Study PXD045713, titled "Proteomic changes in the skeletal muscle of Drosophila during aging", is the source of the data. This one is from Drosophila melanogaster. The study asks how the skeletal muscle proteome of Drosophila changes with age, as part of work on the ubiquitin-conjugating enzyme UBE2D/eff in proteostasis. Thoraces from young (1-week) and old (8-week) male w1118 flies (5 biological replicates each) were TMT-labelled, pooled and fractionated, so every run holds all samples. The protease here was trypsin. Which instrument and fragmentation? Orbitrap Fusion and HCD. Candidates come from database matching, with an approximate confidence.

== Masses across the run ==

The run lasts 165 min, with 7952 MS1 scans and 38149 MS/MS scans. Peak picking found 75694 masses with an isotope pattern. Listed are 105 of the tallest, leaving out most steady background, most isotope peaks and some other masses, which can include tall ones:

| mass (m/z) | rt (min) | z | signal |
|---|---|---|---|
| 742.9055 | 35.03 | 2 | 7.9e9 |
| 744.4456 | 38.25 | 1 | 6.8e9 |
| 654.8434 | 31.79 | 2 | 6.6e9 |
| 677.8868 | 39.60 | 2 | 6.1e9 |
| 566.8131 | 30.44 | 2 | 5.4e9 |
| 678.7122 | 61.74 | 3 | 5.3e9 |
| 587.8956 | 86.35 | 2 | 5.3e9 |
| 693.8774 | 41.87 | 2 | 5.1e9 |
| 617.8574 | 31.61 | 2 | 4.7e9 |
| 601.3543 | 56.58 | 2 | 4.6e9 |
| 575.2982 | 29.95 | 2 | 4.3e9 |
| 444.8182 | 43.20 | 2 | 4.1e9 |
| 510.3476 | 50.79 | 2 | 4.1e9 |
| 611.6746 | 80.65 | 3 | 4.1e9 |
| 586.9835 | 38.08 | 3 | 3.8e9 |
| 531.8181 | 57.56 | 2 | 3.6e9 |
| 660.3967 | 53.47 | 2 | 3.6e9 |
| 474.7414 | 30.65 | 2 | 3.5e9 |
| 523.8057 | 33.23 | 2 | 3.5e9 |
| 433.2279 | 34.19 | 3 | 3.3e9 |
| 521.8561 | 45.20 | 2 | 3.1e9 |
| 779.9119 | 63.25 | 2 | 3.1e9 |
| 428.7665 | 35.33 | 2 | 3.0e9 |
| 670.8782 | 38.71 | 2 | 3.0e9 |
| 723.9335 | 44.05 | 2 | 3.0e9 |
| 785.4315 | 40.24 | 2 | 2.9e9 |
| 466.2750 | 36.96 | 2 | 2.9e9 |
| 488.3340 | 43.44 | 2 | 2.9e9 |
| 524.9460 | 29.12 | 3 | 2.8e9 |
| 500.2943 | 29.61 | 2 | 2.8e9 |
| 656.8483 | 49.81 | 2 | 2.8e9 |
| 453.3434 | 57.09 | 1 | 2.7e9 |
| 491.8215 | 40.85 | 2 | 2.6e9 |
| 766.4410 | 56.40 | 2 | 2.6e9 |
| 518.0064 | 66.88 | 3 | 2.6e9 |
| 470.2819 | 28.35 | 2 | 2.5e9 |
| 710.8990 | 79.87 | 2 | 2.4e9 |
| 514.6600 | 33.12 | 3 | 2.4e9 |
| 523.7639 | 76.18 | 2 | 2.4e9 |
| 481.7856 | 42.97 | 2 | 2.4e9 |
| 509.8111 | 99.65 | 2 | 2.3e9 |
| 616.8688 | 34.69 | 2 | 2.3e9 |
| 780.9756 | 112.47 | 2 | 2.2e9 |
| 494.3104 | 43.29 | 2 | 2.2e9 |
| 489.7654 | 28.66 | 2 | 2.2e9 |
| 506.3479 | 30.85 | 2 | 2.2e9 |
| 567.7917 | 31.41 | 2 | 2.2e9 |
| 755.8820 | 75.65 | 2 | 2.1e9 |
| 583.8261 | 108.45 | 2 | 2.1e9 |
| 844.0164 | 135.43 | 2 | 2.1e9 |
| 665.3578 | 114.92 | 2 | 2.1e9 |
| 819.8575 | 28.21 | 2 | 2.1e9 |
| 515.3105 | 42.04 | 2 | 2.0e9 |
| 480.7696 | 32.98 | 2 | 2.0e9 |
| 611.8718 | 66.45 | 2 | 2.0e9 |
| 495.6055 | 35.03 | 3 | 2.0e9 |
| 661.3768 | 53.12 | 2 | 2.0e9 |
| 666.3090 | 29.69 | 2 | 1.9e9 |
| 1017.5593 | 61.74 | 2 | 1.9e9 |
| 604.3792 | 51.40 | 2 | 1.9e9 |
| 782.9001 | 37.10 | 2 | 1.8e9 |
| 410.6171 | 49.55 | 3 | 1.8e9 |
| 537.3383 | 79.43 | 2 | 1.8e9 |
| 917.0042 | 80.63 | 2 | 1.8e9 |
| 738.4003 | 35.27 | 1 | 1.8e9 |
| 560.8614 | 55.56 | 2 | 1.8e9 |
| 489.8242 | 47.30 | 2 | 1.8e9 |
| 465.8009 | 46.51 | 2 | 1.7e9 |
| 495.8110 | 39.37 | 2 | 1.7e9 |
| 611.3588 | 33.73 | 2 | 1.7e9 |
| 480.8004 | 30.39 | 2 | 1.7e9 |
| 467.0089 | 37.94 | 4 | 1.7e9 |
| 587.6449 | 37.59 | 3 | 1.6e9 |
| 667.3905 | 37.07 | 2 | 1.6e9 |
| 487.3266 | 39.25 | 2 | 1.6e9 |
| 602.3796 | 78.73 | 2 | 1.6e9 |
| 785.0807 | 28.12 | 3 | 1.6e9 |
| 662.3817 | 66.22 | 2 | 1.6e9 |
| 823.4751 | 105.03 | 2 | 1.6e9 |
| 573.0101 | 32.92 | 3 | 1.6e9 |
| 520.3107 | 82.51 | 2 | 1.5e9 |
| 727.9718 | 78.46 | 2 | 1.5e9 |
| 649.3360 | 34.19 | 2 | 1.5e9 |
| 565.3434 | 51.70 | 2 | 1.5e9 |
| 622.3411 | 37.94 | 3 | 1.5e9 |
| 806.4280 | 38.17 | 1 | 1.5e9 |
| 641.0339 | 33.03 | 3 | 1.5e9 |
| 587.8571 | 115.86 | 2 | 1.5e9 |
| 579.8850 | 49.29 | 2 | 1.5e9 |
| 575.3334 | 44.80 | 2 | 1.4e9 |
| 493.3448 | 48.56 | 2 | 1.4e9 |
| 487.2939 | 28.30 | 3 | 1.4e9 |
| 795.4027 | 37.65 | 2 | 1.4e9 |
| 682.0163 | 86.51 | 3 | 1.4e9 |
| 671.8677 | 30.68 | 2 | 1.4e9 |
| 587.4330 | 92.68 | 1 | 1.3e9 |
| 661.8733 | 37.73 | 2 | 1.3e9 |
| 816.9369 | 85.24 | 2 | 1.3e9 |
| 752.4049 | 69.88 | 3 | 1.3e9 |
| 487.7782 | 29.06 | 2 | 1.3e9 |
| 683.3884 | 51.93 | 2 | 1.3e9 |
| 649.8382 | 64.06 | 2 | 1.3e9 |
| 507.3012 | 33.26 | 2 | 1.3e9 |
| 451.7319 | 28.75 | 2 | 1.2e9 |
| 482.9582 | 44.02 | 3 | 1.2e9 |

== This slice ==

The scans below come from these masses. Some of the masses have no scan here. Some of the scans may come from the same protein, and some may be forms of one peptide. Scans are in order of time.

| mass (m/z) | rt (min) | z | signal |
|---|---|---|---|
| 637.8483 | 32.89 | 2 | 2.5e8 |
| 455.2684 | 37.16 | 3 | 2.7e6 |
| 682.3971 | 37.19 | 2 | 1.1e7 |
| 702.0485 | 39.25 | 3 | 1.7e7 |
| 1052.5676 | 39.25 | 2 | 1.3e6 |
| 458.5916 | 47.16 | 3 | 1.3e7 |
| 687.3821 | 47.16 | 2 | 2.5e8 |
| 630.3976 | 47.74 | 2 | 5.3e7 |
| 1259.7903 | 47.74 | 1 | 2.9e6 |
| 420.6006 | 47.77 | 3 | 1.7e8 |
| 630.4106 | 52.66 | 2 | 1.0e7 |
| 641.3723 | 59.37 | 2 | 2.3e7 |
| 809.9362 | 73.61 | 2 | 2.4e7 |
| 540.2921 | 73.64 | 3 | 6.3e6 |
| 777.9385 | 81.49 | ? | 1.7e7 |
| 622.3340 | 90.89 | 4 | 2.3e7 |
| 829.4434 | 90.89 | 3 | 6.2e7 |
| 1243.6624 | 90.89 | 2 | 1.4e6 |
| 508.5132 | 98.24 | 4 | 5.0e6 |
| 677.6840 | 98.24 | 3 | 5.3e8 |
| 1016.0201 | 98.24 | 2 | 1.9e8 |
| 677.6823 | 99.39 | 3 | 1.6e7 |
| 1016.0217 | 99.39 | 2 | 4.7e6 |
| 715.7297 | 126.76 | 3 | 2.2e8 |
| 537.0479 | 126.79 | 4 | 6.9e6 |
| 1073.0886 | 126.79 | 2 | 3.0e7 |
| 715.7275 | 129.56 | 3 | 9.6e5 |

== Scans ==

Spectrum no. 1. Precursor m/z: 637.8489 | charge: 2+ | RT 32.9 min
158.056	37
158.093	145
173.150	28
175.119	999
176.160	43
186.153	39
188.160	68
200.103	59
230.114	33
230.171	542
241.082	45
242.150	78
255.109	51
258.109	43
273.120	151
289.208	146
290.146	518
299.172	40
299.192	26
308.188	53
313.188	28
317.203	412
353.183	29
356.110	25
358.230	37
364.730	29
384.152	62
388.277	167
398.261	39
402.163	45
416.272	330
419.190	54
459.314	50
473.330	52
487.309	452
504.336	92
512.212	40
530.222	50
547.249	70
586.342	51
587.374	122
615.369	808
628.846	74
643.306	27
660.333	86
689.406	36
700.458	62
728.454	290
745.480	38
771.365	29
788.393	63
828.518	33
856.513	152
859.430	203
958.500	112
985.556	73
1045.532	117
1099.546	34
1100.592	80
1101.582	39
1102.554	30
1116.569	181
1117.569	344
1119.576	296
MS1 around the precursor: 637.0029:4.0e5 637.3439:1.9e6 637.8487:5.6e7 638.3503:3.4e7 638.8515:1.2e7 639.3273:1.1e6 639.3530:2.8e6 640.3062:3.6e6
ID: (tmt)-SVAQLQEDR, probability 0.99
Protein: Proteasome subunit alpha type-7-1 (Prosalpha4, P22769)
Marked peaks:
158.093,y1-NH3
175.119,y1
200.103,int. AQ
230.114,int. QE-CO
230.171,cleaved tag
242.150,int. QL
258.109,int. QE
273.120,y2-NH3
289.208,a1
290.146,y2
299.172,int. VAQ
313.188,int. AQL
317.203,b1
388.277,a2
398.261,b2-H2O
402.163,y3-NH3
416.272,b2
419.190,y3
459.314,a3
487.309,b3
530.222,y4-NH3
547.249,y4
587.374,a4
615.369,b4
628.846,prec-H2O++
643.306,y5-NH3
660.333,y5
700.458,a5
728.454,b5
771.365,y6-NH3
788.393,y6
828.518,a6
856.513,b6
859.430,y7
958.500,y8
985.556,b7
1100.592,b8

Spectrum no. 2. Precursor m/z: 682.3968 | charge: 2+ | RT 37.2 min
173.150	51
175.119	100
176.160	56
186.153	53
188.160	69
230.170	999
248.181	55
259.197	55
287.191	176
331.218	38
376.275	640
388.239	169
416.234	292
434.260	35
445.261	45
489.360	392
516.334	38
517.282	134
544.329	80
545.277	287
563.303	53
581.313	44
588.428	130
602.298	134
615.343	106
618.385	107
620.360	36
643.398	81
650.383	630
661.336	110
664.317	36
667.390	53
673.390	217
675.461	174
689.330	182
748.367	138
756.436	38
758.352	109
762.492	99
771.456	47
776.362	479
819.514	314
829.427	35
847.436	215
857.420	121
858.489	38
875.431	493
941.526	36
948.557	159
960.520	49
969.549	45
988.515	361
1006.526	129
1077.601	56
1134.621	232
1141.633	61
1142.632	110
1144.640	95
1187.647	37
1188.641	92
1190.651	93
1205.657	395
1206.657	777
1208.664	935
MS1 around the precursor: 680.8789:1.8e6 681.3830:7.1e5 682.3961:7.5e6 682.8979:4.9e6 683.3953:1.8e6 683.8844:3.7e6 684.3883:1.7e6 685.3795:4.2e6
ID: (tmt)-GEEGSSVLK(tmt), probability 0.99
Protein: Sarcolemmal membrane-associated protein (CG17494-RB, B5RJH6)
Marked peaks:
230.170,cleaved tag
259.197,a1
287.191,b1
376.275,y1
388.239,a2
416.234,b2
489.360,y2
517.282,a3
545.277,b3
588.428,y3
602.298,b4
661.336,a5
673.390,prec-H2O++
675.461,y4
689.330,b5
748.367,a6
758.352,b6-H2O
762.492,y5
776.362,b6
819.514,y6
847.436,a7
857.420,b7-H2O
875.431,b7
948.557,y7
960.520,a8
988.515,b8
1077.601,y8

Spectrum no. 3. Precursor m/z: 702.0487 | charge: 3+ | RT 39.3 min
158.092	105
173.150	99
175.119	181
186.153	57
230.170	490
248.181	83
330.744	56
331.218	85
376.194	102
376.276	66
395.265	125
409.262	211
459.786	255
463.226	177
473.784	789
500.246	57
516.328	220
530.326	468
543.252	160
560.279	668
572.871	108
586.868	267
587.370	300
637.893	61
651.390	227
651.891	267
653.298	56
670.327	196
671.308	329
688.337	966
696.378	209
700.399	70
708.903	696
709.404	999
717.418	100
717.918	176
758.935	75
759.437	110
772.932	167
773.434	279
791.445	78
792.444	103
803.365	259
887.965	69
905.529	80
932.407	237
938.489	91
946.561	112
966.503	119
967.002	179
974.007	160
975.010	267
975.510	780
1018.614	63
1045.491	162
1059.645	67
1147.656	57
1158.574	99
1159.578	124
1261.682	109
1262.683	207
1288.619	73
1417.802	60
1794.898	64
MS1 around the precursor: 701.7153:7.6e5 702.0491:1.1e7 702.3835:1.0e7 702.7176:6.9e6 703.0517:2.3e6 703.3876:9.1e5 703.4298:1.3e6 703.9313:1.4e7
ID: (tmt)-TK(tmt)EELLEDQPSGSGR, probability 0.99
Protein: Uncharacterized protein, isoform H (CG17926, M9NFP8)
Marked peaks:
158.092,y1-NH3
175.119,y1
230.170,cleaved tag
331.218,b1
376.194,y4
409.262,b3++
463.226,y5
473.784,b4++
530.326,b5++
543.252,y6-NH3
560.279,y6
586.868,b6++
587.370,b6++ isotope
651.390,b7++
651.891,b7++ isotope
670.327,y7-H2O
671.308,y7-NH3
688.337,y7
696.378,prec-NH3+++
708.903,b8++
709.404,b8++ isotope
772.932,b9++
773.434,b9++ isotope
803.365,y8
932.407,y9
946.561,b4
1045.491,y10
1059.645,b5
1158.574,y11
1159.578,y11 isotope

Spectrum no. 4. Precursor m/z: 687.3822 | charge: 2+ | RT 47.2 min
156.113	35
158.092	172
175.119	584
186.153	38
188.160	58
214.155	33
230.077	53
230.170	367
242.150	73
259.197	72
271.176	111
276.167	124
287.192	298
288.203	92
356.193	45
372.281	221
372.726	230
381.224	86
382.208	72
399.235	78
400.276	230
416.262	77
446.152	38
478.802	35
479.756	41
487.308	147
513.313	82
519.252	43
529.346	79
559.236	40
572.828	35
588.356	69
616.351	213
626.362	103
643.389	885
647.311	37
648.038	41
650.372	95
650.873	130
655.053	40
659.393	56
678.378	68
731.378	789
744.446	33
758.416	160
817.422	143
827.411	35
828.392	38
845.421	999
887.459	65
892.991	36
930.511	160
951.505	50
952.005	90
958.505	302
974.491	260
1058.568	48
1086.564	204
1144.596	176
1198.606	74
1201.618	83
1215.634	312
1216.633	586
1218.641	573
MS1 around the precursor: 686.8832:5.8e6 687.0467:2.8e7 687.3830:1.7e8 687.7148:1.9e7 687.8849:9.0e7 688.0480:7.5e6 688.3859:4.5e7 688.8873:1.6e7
ID: (tmt)-GISEDNIQLR, probability 0.99
Protein: Uncharacterized protein, isoform H (CG17926, M9NFP8)
Marked peaks:
158.092,y1-NH3
175.119,y1
214.155,int. IQ-CO
230.077,int. DN
230.170,cleaved tag
242.150,int. IQ
259.197,a1
271.176,y2-NH3
287.192,b1
288.203,y2
356.193,int. NIQ
372.281,a2
399.235,y3-NH3
400.276,b2
416.262,y3
446.152,int. SEDN
487.308,b3
529.346,y4
588.356,a4
616.351,b4
626.362,y5-NH3
643.389,y5
678.378,prec-H2O++
731.378,b5
758.416,y6
817.422,a6
827.411,b6-H2O
828.392,b6-NH3
845.421,b6
887.459,y7
930.511,a7
958.505,b7
974.491,y8
1058.568,a8
1086.564,b8

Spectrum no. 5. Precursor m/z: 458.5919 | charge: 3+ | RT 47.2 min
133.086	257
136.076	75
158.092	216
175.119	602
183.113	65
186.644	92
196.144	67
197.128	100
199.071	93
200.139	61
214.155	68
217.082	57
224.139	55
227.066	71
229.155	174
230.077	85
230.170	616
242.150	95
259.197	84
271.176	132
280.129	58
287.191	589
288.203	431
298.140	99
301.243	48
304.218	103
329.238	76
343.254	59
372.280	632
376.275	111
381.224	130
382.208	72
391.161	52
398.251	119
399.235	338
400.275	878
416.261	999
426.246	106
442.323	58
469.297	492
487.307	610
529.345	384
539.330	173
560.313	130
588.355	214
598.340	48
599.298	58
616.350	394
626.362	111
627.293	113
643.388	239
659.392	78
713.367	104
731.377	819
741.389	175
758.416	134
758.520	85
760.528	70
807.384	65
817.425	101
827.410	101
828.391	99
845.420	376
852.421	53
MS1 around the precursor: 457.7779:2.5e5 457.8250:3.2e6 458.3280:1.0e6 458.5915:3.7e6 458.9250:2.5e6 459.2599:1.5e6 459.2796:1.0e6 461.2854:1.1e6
Same neutral mass as scan 4, at another charge and at about the same time. Recurring here: that scan's b5, b6, y1, y2, y3, y4, y5 and y6.
ID: (tmt)-GISEDNIQLR, probability 0.99
Protein: Uncharacterized protein, isoform H (CG17926, M9NFP8)
Marked peaks:
158.092,y1-NH3
175.119,y1
199.071,int. SE-H2O
214.155,int. IQ-CO
217.082,int. SE
230.077,int. DN
230.170,cleaved tag
242.150,int. IQ
259.197,a1
271.176,y2-NH3
287.191,b1
288.203,y2
372.280,a2
398.251,y3-H2O
399.235,y3-NH3
400.275,b2
416.261,y3
469.297,b3-H2O
487.307,b3
529.345,y4
588.355,a4
598.340,b4-H2O
616.350,b4
626.362,y5-NH3
643.388,y5
713.367,b5-H2O
731.377,b5
741.389,y6-NH3
758.416,y6
817.425,a6
827.410,b6-H2O
828.391,b6-NH3
845.420,b6

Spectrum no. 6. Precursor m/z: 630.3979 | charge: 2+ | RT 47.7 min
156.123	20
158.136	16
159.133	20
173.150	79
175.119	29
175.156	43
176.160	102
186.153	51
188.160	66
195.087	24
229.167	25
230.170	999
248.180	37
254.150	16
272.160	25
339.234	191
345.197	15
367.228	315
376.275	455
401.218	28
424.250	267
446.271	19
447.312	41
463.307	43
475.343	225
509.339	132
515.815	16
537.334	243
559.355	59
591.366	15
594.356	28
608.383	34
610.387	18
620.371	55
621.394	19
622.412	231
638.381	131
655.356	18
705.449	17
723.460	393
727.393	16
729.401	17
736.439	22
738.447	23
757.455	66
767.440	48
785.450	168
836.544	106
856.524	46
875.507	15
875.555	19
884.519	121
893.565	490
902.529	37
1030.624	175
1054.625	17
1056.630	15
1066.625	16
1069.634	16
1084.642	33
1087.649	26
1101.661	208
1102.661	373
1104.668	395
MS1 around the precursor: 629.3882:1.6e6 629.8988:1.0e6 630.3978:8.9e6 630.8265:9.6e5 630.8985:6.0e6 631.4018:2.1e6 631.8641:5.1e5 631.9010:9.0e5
ID: (tmt)-HGITFVK(tmt), probability 0.99
Protein: Hulk, isoform F (hlk, E1JGY6)
Marked peaks:
230.170,cleaved tag
254.150,int. GIT-H2O
272.160,int. GIT
339.234,a1
367.228,b1
376.275,y1
424.250,b2
475.343,y2
509.339,a3
537.334,b3
610.387,a4
620.371,b4-H2O
621.394,prec-H2O++
622.412,y3
638.381,b4
705.449,y4-H2O
723.460,y4
757.455,a5
767.440,b5-H2O
785.450,b5
836.544,y5
856.524,a6
875.555,y6-H2O
884.519,b6
893.565,y6

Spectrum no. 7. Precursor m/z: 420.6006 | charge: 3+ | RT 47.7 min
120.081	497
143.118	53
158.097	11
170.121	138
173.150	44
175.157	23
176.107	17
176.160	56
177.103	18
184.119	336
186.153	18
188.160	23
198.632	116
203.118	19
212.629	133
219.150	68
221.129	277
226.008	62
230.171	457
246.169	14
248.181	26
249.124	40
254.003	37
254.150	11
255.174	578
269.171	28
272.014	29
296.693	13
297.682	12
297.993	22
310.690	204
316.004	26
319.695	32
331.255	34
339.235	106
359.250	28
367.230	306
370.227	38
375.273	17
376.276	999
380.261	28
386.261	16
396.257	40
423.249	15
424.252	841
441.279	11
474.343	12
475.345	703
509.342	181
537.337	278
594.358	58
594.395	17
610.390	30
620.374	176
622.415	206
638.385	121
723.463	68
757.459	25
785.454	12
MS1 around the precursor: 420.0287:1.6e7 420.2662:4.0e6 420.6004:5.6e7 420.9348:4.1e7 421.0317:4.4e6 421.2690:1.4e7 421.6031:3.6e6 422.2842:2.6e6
Same neutral mass as scan 6, in a different charge state and at about the same time. The peaks in common include scan 6's b2, b3, b4, b5, y1, y2, y3 and y4.
ID: (tmt)-HGITFVK(tmt), probability 0.99
Protein: Hulk, isoform F (hlk, E1JGY6)
Marked peaks:
120.081,immonium F
184.119,b1++
212.629,b2++
221.129,int. TF-CO
230.171,cleaved tag
249.124,int. TF
269.171,b3++
310.690,b4-H2O++
319.695,b4++
339.235,a1
359.250,y1-NH3
367.230,b1
376.276,y1
396.257,a2
424.252,b2
475.345,y2
509.342,a3
537.337,b3
610.390,a4
620.374,b4-H2O
622.415,y3
638.385,b4
723.463,y4
757.459,a5
785.454,b5

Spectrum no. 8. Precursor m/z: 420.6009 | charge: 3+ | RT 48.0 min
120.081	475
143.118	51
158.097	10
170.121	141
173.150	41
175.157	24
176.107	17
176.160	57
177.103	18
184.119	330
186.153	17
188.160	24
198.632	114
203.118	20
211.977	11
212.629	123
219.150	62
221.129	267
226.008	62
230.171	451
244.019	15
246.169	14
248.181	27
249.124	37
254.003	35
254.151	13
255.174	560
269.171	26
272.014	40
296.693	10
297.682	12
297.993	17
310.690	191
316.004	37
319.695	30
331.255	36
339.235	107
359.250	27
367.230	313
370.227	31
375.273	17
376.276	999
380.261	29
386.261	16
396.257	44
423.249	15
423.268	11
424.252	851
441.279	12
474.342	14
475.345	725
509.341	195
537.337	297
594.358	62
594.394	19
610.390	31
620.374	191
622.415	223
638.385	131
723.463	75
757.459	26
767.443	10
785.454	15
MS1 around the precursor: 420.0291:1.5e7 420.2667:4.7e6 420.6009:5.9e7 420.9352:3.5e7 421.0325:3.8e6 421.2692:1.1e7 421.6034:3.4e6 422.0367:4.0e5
Same neutral mass as scan 6, in a different charge state and at about the same time. The peaks in common include that scan's b2, b3, b4, b5, y1, y2, y3 and y4.
ID: (tmt)-HGITFVK(tmt), probability 0.99
Protein: Hulk, isoform F (hlk, E1JGY6)
Marked peaks:
120.081,immonium F
184.119,b1++
212.629,b2++
221.129,int. TF-CO
230.171,cleaved tag
249.124,int. TF
269.171,b3++
310.690,b4-H2O++
319.695,b4++
339.235,a1
359.250,y1-NH3
367.230,b1
376.276,y1
396.257,a2
424.252,b2
475.345,y2
509.341,a3
537.337,b3
610.390,a4
620.374,b4-H2O
622.415,y3
638.385,b4
723.463,y4
757.459,a5
767.443,b5-H2O
785.454,b5

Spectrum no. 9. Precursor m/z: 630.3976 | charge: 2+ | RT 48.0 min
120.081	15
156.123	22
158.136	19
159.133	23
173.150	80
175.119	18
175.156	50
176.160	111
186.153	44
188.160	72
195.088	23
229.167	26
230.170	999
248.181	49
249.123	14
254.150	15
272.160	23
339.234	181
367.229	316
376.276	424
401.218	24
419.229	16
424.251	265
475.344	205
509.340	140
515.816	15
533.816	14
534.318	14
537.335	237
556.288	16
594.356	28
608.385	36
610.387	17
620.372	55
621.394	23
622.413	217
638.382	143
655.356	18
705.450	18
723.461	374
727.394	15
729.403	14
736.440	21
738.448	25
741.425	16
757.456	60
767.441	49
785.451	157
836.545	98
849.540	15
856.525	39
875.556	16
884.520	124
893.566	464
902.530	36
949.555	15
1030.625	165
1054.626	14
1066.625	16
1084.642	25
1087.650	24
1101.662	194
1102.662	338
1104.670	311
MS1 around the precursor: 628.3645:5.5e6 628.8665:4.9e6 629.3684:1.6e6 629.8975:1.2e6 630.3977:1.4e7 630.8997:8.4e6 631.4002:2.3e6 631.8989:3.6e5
Same neutral mass as scan 8, in a different charge state and at about the same time. Shared peaks include scan 8's b2, b3, b4, b5, y1, y2, y3 and y4.
ID: (tmt)-HGITFVK(tmt), probability 0.99
Protein: Hulk, isoform F (hlk, E1JGY6)
Marked peaks:
120.081,immonium F
230.170,cleaved tag
249.123,int. TF
254.150,int. GIT-H2O
272.160,int. GIT
339.234,a1
367.229,b1
376.276,y1
419.229,int. GITF
424.251,b2
475.344,y2
509.340,a3
537.335,b3
610.387,a4
620.372,b4-H2O
621.394,prec-H2O++
622.413,y3
638.382,b4
705.450,y4-H2O
723.461,y4
757.456,a5
767.441,b5-H2O
785.451,b5
836.545,y5
856.525,a6
875.556,y6-H2O
884.520,b6
893.566,y6

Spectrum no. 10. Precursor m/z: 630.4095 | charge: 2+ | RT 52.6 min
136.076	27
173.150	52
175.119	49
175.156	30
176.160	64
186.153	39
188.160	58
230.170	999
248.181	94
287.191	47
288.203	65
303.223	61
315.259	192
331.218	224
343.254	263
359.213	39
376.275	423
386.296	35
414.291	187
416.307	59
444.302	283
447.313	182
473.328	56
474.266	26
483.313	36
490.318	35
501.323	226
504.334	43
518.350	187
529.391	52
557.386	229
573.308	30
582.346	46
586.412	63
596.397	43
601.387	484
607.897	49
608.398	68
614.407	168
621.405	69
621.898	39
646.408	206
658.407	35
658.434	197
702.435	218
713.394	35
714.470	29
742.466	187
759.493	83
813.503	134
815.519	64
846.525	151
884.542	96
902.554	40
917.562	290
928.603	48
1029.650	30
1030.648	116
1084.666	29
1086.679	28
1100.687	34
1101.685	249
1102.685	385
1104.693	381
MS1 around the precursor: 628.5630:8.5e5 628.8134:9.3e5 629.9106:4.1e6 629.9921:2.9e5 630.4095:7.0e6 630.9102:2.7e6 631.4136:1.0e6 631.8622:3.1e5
ID: (tmt)-IASIQAAK(tmt), probability 0.99
Protein: Hulk, isoform F (hlk, E1JGY6)
Marked peaks:
230.170,cleaved tag
315.259,a1
343.254,b1
376.275,y1
386.296,a2
414.291,b2
447.313,y2
473.328,a3
483.313,b3-H2O
501.323,b3
518.350,y3
586.412,a4
596.397,b4-H2O
614.407,b4
621.405,prec-H2O++
621.898,prec-NH3++
646.408,y4
714.470,a5
742.466,b5
759.493,y5
813.503,b6
846.525,y6
884.542,b7
917.562,y7

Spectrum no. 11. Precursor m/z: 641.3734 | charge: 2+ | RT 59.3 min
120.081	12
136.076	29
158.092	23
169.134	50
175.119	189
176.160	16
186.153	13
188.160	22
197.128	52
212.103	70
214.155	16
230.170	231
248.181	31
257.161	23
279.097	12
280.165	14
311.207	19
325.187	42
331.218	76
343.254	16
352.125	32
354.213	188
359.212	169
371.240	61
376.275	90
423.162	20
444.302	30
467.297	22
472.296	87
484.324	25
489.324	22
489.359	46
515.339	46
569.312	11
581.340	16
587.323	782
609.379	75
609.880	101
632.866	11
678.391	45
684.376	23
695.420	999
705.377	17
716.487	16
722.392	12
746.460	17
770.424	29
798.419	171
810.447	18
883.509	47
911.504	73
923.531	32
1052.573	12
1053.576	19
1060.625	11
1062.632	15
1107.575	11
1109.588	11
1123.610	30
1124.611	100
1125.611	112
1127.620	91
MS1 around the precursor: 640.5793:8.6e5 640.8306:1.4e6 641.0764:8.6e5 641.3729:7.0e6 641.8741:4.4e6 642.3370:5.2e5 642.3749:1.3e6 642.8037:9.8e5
ID: (tmt)-ELDPNLPVR, probability 0.99
Protein: glycerol kinase (Dmel\CG8298, Q7JY99)
Marked peaks:
158.092,y1-NH3
169.134,int. PV-CO
175.119,y1
197.128,int. PV
212.103,int. PN
230.170,cleaved tag
257.161,y2-NH3
325.187,int. PNL
331.218,a1
354.213,y3-NH3
359.212,b1
371.240,y3
444.302,a2
467.297,y4-NH3
472.296,b2
484.324,y4
569.312,b3-H2O
581.340,y5-NH3
587.323,b3
678.391,y6-NH3
684.376,b4
695.420,y6
770.424,a5
798.419,b5
810.447,y7
883.509,a6
911.504,b6
923.531,y8

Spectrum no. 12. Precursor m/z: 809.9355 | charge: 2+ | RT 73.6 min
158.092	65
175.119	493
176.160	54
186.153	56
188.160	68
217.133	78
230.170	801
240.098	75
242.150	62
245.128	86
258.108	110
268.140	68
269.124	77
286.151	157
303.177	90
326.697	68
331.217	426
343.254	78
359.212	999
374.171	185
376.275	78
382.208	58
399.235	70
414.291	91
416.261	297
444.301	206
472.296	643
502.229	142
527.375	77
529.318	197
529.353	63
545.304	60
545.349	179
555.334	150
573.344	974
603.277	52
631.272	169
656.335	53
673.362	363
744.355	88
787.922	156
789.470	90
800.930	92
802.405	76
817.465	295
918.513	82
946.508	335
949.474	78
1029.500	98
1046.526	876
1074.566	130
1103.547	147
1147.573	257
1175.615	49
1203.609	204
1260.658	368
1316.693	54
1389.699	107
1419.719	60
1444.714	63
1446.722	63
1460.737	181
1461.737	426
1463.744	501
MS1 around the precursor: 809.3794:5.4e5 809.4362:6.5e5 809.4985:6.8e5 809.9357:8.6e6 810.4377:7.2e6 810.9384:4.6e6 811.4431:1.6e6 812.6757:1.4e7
ID: (tmt)-ELTPFEQELQR, probability 0.99
Protein: Uncharacterized protein, isoform H (CG17926, M9NFP8)
Marked peaks:
158.092,y1-NH3
175.119,y1
217.133,int. PF-CO
230.170,cleaved tag
240.098,int. EQ-H2O
242.150,int. LQ
245.128,int. PF
258.108,int. EQ
286.151,y2-NH3
303.177,y2
331.217,a1
359.212,b1
374.171,int. PFE
399.235,y3-NH3
416.261,y3
444.301,a2
472.296,b2
502.229,int. PFEQ
545.304,y4
545.349,a3
555.334,b3-H2O
573.344,b3
631.272,int. PFEQE
656.335,y5-NH3
673.362,y5
744.355,int. PFEQEL
789.470,a5
800.930,prec-H2O++
802.405,y6
817.465,b5
918.513,a6
946.508,b6
949.474,y7
1029.500,y8-NH3
1046.526,y8
1074.566,b7
1147.573,y9
1175.615,a8
1203.609,b8
1260.658,y10
1316.693,b9

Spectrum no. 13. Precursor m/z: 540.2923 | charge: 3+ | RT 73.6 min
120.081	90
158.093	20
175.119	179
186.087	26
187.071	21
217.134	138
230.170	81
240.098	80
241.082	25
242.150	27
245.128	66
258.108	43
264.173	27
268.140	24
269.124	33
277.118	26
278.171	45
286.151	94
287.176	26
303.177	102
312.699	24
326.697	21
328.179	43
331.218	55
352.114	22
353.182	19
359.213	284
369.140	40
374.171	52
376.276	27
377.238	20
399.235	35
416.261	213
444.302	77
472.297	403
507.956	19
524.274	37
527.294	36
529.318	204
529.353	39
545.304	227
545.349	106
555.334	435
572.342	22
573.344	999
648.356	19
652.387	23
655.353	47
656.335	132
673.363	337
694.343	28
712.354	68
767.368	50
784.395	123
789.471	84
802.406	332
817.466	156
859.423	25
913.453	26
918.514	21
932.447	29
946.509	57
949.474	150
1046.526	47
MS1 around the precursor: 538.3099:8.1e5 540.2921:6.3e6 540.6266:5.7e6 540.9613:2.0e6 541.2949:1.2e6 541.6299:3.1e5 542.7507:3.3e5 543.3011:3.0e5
Same neutral mass as scan 12, at another charge and at about the same time. Shared peaks include scan 12's y1, y2, y3, y4, y5, y6, y7 and y8.
ID: (tmt)-ELTPFEQELQR, probability 0.99
Protein: Uncharacterized protein, isoform H (CG17926, M9NFP8)
Marked peaks:
120.081,immonium F
158.093,y1-NH3
175.119,y1
217.134,int. PF-CO
230.170,cleaved tag
240.098,int. EQ-H2O
242.150,int. LQ
245.128,int. PF
258.108,int. EQ
277.118,int. FE
286.151,y2-NH3
303.177,y2
328.179,y5-H2O++
331.218,a1
359.213,b1
374.171,int. PFE
399.235,y3-NH3
416.261,y3
444.302,a2
472.297,b2
527.294,y4-H2O
545.304,y4
545.349,a3
555.334,b3-H2O
573.344,b3
652.387,b4-H2O
655.353,y5-H2O
656.335,y5-NH3
673.363,y5
784.395,y6-H2O
789.471,a5
802.406,y6
817.466,b5
918.514,a6
932.447,y7-NH3
946.509,b6
949.474,y7
1046.526,y8

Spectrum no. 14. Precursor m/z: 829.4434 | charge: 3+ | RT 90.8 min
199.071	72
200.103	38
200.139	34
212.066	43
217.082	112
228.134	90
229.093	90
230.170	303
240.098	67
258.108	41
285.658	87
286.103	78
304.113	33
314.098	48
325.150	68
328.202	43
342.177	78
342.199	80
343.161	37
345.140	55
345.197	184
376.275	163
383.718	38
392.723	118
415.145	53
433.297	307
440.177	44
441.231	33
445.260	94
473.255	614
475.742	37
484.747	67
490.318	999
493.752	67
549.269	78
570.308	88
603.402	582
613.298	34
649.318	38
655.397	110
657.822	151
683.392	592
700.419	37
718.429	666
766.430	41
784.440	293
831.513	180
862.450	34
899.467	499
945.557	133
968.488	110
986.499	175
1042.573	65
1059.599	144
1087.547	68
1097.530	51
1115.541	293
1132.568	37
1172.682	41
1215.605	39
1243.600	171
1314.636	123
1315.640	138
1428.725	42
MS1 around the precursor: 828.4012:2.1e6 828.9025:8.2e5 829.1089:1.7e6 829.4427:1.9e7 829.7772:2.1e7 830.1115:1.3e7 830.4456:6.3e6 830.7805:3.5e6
ID: (tmt)-DQPLTDSEQALNNLDLGGK(tmt), probability 0.99
Protein: Uncharacterized protein, isoform H (CG17926, M9NFP8)
Marked peaks:
199.071,int. TD-H2O
200.103,int. QA
200.139,int. LN-CO
217.082,int. TD
228.134,int. LN
229.093,int. NN
230.170,cleaved tag
240.098,int. EQ-H2O
258.108,int. EQ
286.103,int. TDS-H2O
304.113,int. TDS
342.177,int. LNN
342.199,int. LDL
343.161,int. NLD
345.140,int. SEQ
345.197,b1
376.275,y1
433.297,y2
445.260,a2
473.255,b2
490.318,y3
570.308,b3
603.402,y4
655.397,a4
683.392,b4
700.419,y5-H2O
718.429,y5
766.430,b5-H2O
784.440,b5
831.513,y6
899.467,b6
945.557,y7
968.488,b7-H2O
986.499,b7
1042.573,y8-NH3
1059.599,y8
1087.547,a8
1097.530,b8-H2O
1115.541,b8
1172.682,y9
1215.605,a9
1243.600,b9
1314.636,b10
1315.640,b10 isotope

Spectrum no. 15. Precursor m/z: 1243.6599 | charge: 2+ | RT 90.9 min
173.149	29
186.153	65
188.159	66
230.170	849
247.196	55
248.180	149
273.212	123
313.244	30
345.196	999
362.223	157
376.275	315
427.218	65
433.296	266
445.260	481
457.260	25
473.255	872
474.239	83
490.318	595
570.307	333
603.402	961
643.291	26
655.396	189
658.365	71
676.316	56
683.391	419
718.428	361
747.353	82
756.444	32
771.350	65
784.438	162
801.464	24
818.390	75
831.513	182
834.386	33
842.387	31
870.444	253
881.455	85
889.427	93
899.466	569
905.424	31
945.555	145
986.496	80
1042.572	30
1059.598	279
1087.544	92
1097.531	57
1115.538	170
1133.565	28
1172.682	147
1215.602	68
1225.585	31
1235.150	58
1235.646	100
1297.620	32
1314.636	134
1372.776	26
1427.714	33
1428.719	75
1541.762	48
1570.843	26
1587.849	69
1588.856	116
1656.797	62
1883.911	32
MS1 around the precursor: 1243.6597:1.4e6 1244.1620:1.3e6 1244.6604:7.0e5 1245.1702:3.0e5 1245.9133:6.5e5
The same neutral mass as scan 14, at another charge and at about the same time. Shared peaks include that scan's y2, y3, y4, y5, y6, y7, y8 and y9.
ID: (tmt)-DQPLTDSEQALNNLDLGGK(tmt), probability 0.99
Protein: Uncharacterized protein, isoform H (CG17926, M9NFP8)
Marked peaks:
230.170,cleaved tag
345.196,b1
376.275,y1
427.218,int. PLTD
433.296,y2
445.260,a2
473.255,b2
490.318,y3
570.307,b3
603.402,y4
643.291,int. PLTDSE
655.396,a4
683.391,b4
718.428,y5
756.444,a5
784.438,b5
831.513,y6
881.455,b6-H2O
899.466,b6
945.555,y7
986.496,b7
1042.572,y8-NH3
1059.598,y8
1087.544,a8
1097.531,b8-H2O
1115.538,b8
1172.682,y9
1225.585,b9-H2O
1235.150,prec-NH3++
1235.646,prec-NH3++ isotope
1314.636,b10
1427.714,b11
1541.762,b12
1587.849,y13
1588.856,y13 isotope
1883.911,b15

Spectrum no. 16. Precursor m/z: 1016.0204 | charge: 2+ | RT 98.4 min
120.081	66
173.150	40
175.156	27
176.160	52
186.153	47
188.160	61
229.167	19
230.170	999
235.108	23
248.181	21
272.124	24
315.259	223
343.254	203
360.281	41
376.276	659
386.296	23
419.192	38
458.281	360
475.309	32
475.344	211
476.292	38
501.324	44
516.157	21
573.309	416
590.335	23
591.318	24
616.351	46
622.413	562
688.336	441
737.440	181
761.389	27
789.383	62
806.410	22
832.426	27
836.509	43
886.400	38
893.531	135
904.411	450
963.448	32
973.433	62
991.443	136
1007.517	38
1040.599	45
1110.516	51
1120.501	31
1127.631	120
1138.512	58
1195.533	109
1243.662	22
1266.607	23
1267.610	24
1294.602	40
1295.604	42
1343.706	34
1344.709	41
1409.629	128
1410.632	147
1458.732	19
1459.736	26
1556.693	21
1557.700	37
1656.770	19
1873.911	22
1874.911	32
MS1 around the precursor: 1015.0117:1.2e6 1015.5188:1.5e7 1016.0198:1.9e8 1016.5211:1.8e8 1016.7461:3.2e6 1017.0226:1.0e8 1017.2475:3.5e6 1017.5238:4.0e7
ID: (tmt)-IDDDTDSFGVDFVK(tmt), probability 0.99
Protein: Hulk, isoform F (hlk, E1JGY6)
Marked peaks:
120.081,immonium F
230.170,cleaved tag
235.108,int. SF
272.124,int. GVD
315.259,a1
343.254,b1
376.276,y1
419.192,int. FGVD
458.281,b2
475.344,y2
573.309,b3
622.413,y3
688.336,b4
737.440,y4
761.389,a5
789.383,b5
836.509,y5
886.400,b6-H2O
893.531,y6
904.411,b6
963.448,a7
973.433,b7-H2O
991.443,b7
1040.599,y7
1110.516,a8
1120.501,b8-H2O
1127.631,y8
1138.512,b8
1195.533,b9
1266.607,a10
1267.610,a10 isotope
1294.602,b10
1295.604,b10 isotope
1343.706,y10
1344.709,y10 isotope
1409.629,b11
1410.632,b11 isotope
1458.732,y11
1459.736,y11 isotope
1556.693,b12
1557.700,b12 isotope

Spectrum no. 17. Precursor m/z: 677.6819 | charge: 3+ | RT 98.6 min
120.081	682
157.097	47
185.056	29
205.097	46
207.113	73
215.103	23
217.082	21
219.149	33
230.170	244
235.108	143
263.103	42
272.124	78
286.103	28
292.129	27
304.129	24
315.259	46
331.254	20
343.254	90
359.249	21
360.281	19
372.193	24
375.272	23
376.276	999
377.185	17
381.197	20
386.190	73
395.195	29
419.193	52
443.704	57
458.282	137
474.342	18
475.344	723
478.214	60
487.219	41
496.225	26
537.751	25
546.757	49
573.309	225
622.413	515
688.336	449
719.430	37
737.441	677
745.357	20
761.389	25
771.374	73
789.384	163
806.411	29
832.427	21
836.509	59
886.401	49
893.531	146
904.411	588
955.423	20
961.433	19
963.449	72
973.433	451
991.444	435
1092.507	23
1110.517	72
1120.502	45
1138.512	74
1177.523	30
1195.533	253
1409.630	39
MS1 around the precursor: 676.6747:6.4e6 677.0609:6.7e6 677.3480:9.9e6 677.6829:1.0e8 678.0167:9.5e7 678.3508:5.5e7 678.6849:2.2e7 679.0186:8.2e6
The same neutral mass as scan 16, at another charge and at about the same time. Shared peaks include that scan's b9, b11, y1, y2, y3, y4, y5 and y6.
ID: (tmt)-IDDDTDSFGVDFVK(tmt), probability 0.99
Protein: Hulk, isoform F (hlk, E1JGY6)
Marked peaks:
120.081,immonium F
157.097,int. GV
205.097,int. FG
207.113,int. SF-CO
215.103,int. VD
217.082,int. DT
230.170,cleaved tag
235.108,int. SF
263.103,int. DF
272.124,int. GVD
292.129,int. SFG
315.259,a1
343.254,b1
359.249,y1-NH3
376.276,y1
419.193,int. FGVD
458.282,b2
475.344,y2
573.309,b3
622.413,y3
688.336,b4
719.430,y4-H2O
737.441,y4
761.389,a5
771.374,b5-H2O
789.384,b5
836.509,y5
886.401,b6-H2O
893.531,y6
904.411,b6
963.449,a7
973.433,b7-H2O
991.444,b7
1110.517,a8
1120.502,b8-H2O
1138.512,b8
1177.523,b9-H2O
1195.533,b9
1409.630,b11

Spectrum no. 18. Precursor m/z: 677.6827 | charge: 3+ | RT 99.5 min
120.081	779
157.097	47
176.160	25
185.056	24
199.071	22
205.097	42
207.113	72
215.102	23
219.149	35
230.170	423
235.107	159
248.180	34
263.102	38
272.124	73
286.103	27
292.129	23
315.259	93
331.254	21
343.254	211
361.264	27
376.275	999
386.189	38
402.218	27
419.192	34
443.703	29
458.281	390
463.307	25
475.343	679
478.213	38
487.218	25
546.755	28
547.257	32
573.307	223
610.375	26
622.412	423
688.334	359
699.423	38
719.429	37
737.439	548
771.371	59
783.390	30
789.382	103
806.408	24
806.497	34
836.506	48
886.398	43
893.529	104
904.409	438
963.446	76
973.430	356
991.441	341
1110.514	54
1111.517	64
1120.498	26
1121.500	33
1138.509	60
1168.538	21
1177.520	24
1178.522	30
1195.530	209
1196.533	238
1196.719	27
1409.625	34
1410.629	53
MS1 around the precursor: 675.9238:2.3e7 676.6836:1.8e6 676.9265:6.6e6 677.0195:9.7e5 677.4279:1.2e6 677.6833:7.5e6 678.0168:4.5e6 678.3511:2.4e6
The same neutral mass as scan 16, at another charge. Shared peaks include that scan's b9, b11, y1, y2, y3, y4, y5 and y6.
ID: (tmt)-IDDDTDSFGVDFVK(tmt), probability 0.99
Protein: Hulk, isoform F (hlk, E1JGY6)
Marked peaks:
120.081,immonium F
157.097,int. GV
205.097,int. FG
207.113,int. SF-CO
215.102,int. VD
230.170,cleaved tag
235.107,int. SF
263.102,int. DF
272.124,int. GVD
292.129,int. SFG
315.259,a1
343.254,b1
376.275,y1
419.192,int. FGVD
458.281,b2
475.343,y2
573.307,b3
622.412,y3
688.334,b4
719.429,y4-H2O
737.439,y4
771.371,b5-H2O
789.382,b5
836.506,y5
886.398,b6-H2O
893.529,y6
904.409,b6
963.446,a7
973.430,b7-H2O
991.441,b7
1110.514,a8
1111.517,a8 isotope
1120.498,b8-H2O
1121.500,b8-H2O isotope
1138.509,b8
1177.520,b9-H2O
1178.522,b9-H2O isotope
1195.530,b9
1196.533,b9 isotope
1409.625,b11
1410.629,b11 isotope

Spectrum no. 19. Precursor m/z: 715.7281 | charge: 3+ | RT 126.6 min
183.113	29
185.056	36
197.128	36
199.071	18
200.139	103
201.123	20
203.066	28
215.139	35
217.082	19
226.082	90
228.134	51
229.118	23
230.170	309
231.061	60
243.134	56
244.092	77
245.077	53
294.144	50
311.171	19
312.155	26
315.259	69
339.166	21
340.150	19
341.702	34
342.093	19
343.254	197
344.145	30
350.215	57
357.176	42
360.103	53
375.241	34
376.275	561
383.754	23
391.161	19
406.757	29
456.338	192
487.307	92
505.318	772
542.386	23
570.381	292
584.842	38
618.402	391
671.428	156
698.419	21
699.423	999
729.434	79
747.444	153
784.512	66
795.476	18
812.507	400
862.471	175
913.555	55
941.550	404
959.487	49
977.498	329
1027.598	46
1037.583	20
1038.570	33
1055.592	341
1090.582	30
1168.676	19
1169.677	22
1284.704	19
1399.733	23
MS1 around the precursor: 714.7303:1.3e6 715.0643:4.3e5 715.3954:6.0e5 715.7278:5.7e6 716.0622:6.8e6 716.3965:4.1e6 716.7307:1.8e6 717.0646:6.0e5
ID: (tmt)-ILNELENIDDELEK(tmt), probability 0.99
Protein: Hulk, isoform F (hlk, E1JGY6)
Marked peaks:
200.139,int. LN-CO
201.123,int. ID-CO
203.066,int. DD-CO
215.139,int. EL-CO
217.082,int. DE-CO
226.082,int. NE-H2O
228.134,int. LN
229.118,int. ID
230.170,cleaved tag
231.061,int. DD
243.134,int. EL
244.092,int. NE
245.077,int. DE
315.259,a1
339.166,int. LNE-H2O
342.093,int. DDE-H2O
343.254,b1
344.145,int. IDD
357.176,int. LNE
360.103,int. DDE
376.275,y1
456.338,b2
487.307,y2-H2O
505.318,y2
542.386,a3
570.381,b3
618.402,y3
671.428,a4
699.423,b4
729.434,y4-H2O
747.444,y4
784.512,a5
795.476,b5-NH3
812.507,b5
862.471,y5
913.555,a6
941.550,b6
959.487,y6-H2O
977.498,y6
1027.598,a7
1037.583,b7-H2O
1038.570,b7-NH3
1055.592,b7
1090.582,y7
1168.676,b8
1169.677,b8 isotope

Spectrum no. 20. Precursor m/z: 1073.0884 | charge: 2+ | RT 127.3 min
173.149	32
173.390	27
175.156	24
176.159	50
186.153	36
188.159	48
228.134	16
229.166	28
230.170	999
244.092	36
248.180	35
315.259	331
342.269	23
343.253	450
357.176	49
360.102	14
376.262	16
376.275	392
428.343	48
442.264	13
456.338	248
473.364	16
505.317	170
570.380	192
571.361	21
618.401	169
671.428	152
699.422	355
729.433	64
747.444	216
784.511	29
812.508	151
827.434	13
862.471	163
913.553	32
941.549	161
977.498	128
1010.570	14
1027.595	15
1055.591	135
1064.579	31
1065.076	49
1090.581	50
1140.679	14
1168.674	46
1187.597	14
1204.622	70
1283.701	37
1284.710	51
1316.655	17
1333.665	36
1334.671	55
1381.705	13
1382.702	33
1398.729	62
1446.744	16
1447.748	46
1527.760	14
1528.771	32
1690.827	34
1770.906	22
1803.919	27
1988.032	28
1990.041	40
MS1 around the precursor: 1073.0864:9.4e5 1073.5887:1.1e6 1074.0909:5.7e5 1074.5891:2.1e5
Same neutral mass as scan 19, at another charge. Shared peaks include scan 19's b8, y1, y2, y3, y4, y5, y6 and y7.
ID: (tmt)-ILNELENIDDELEK(tmt), probability 0.99
Protein: Hulk, isoform F (hlk, E1JGY6)
Marked peaks:
228.134,int. LN
230.170,cleaved tag
244.092,int. NE
315.259,a1
343.253,b1
357.176,int. LNE
360.102,int. DDE
376.275,y1
428.343,a2
456.338,b2
505.317,y2
570.380,b3
618.401,y3
671.428,a4
699.422,b4
729.433,y4-H2O
747.444,y4
784.511,a5
812.508,b5
862.471,y5
913.553,a6
941.549,b6
977.498,y6
1027.595,a7
1055.591,b7
1064.579,prec-NH3++
1065.076,prec-NH3++ isotope
1090.581,y7
1140.679,a8
1168.674,b8
1187.597,y8-NH3
1204.622,y8
1283.701,b9
1284.710,b9 isotope
1333.665,y9
1334.671,y9 isotope
1381.705,b10-NH3
1398.729,b10
1446.744,y10
1527.760,b11

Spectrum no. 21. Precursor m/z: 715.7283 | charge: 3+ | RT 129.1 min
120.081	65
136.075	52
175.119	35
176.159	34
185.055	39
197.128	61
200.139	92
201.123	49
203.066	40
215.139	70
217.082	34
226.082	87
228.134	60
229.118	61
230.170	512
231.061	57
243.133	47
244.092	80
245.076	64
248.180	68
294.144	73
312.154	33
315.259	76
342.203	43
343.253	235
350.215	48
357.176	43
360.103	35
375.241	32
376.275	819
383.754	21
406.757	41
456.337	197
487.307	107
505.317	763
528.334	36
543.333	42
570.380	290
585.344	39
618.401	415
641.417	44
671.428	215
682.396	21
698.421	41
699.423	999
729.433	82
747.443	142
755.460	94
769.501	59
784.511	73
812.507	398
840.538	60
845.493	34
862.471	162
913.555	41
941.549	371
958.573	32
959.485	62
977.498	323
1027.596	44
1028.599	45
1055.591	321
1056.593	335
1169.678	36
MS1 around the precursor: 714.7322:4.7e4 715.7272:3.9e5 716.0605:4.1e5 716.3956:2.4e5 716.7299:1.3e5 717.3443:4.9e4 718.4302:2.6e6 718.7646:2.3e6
Same precursor as scan 19, but 3 min later. Recurring here: scan 19's b6, b7, y1, y2, y3, y4, y5 and y6.
ID: (tmt)-ILNELENIDDELEK(tmt), probability 0.99
Protein: Hulk, isoform F (hlk, E1JGY6)
Marked peaks:
200.139,int. LN-CO
201.123,int. ID-CO
203.066,int. DD-CO
215.139,int. EL-CO
217.082,int. DE-CO
226.082,int. NE-H2O
228.134,int. LN
229.118,int. ID
230.170,cleaved tag
231.061,int. DD
243.133,int. EL
244.092,int. NE
245.076,int. DE
315.259,a1
343.253,b1
357.176,int. LNE
360.103,int. DDE
376.275,y1
456.337,b2
487.307,y2-H2O
505.317,y2
570.380,b3
618.401,y3
671.428,a4
682.396,b4-NH3
699.423,b4
729.433,y4-H2O
747.443,y4
784.511,a5
812.507,b5
862.471,y5
913.555,a6
941.549,b6
959.485,y6-H2O
977.498,y6
1027.596,a7
1028.599,a7 isotope
1055.591,b7
1056.593,b7 isotope

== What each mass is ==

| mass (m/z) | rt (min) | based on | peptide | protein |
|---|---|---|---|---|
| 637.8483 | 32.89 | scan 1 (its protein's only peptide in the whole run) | (tmt)-SVAQLQEDR | Prosalpha4 (rests on one peptide) |
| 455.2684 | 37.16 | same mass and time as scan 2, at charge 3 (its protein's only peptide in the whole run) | (tmt)-GEEGSSVLK(tmt) | Sarcolemmal membrane-associated protein (B5RJH6) (rests on one peptide) |
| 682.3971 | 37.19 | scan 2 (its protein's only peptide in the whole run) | (tmt)-GEEGSSVLK(tmt) | Sarcolemmal membrane-associated protein (B5RJH6) (rests on one peptide) |
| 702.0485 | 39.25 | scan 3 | (tmt)-TK(tmt)EELLEDQPSGSGR | Uncharacterized protein, isoform H (M9NFP8) |
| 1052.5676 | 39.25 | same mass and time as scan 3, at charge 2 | (tmt)-TK(tmt)EELLEDQPSGSGR | Uncharacterized protein, isoform H (M9NFP8) |
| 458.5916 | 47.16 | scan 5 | (tmt)-GISEDNIQLR | Uncharacterized protein, isoform H (M9NFP8) |
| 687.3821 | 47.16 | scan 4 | (tmt)-GISEDNIQLR | Uncharacterized protein, isoform H (M9NFP8) |
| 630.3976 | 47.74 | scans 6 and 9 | (tmt)-HGITFVK(tmt) | hlk |
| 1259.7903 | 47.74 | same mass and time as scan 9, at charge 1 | (tmt)-HGITFVK(tmt) | hlk |
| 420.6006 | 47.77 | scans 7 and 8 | (tmt)-HGITFVK(tmt) | hlk |
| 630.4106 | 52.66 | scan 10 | (tmt)-IASIQAAK(tmt) | hlk |
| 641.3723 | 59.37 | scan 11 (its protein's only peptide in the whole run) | (tmt)-ELDPNLPVR | glycerol kinase (Q7JY99) (rests on one peptide) |
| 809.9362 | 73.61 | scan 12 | (tmt)-ELTPFEQELQR | Uncharacterized protein, isoform H (M9NFP8) |
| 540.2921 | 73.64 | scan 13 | (tmt)-ELTPFEQELQR | Uncharacterized protein, isoform H (M9NFP8) |
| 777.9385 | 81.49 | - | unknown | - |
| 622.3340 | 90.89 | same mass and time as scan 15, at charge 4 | (tmt)-DQPLTDSEQALNNLDLGGK(tmt) | Uncharacterized protein, isoform H (M9NFP8) |
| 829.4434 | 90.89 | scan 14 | (tmt)-DQPLTDSEQALNNLDLGGK(tmt) | Uncharacterized protein, isoform H (M9NFP8) |
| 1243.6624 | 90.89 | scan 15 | (tmt)-DQPLTDSEQALNNLDLGGK(tmt) | Uncharacterized protein, isoform H (M9NFP8) |
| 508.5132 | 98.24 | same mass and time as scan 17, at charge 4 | (tmt)-IDDDTDSFGVDFVK(tmt) | hlk |
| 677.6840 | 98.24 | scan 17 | (tmt)-IDDDTDSFGVDFVK(tmt) | hlk |
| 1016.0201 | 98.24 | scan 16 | (tmt)-IDDDTDSFGVDFVK(tmt) | hlk |
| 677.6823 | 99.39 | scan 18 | (tmt)-IDDDTDSFGVDFVK(tmt) | hlk |
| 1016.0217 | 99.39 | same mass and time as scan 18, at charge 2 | (tmt)-IDDDTDSFGVDFVK(tmt) | hlk |
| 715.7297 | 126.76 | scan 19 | (tmt)-ILNELENIDDELEK(tmt) | hlk |
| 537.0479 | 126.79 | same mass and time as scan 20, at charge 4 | (tmt)-ILNELENIDDELEK(tmt) | hlk |
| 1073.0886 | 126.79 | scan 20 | (tmt)-ILNELENIDDELEK(tmt) | hlk |
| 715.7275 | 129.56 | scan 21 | (tmt)-ILNELENIDDELEK(tmt) | hlk |

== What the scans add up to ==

- Scans 3, 4, 5, 12, 13, 14 and 15: 4 peptides of Uncharacterized protein, isoform H (CG17926, M9NFP8). These scans cover residues 159-169, 660-674, 1337-1346 and 1468-1486 of its 2540 residues.
- Scans 6, 7, 8, 9, 10, 16, 17, 18, 19, 20 and 21: 4 peptides of Hulk, isoform F (hlk, E1JGY6). These scans cover residues 89-102, 626-639, 1367-1373 and 1587-1594 of its 1786 residues.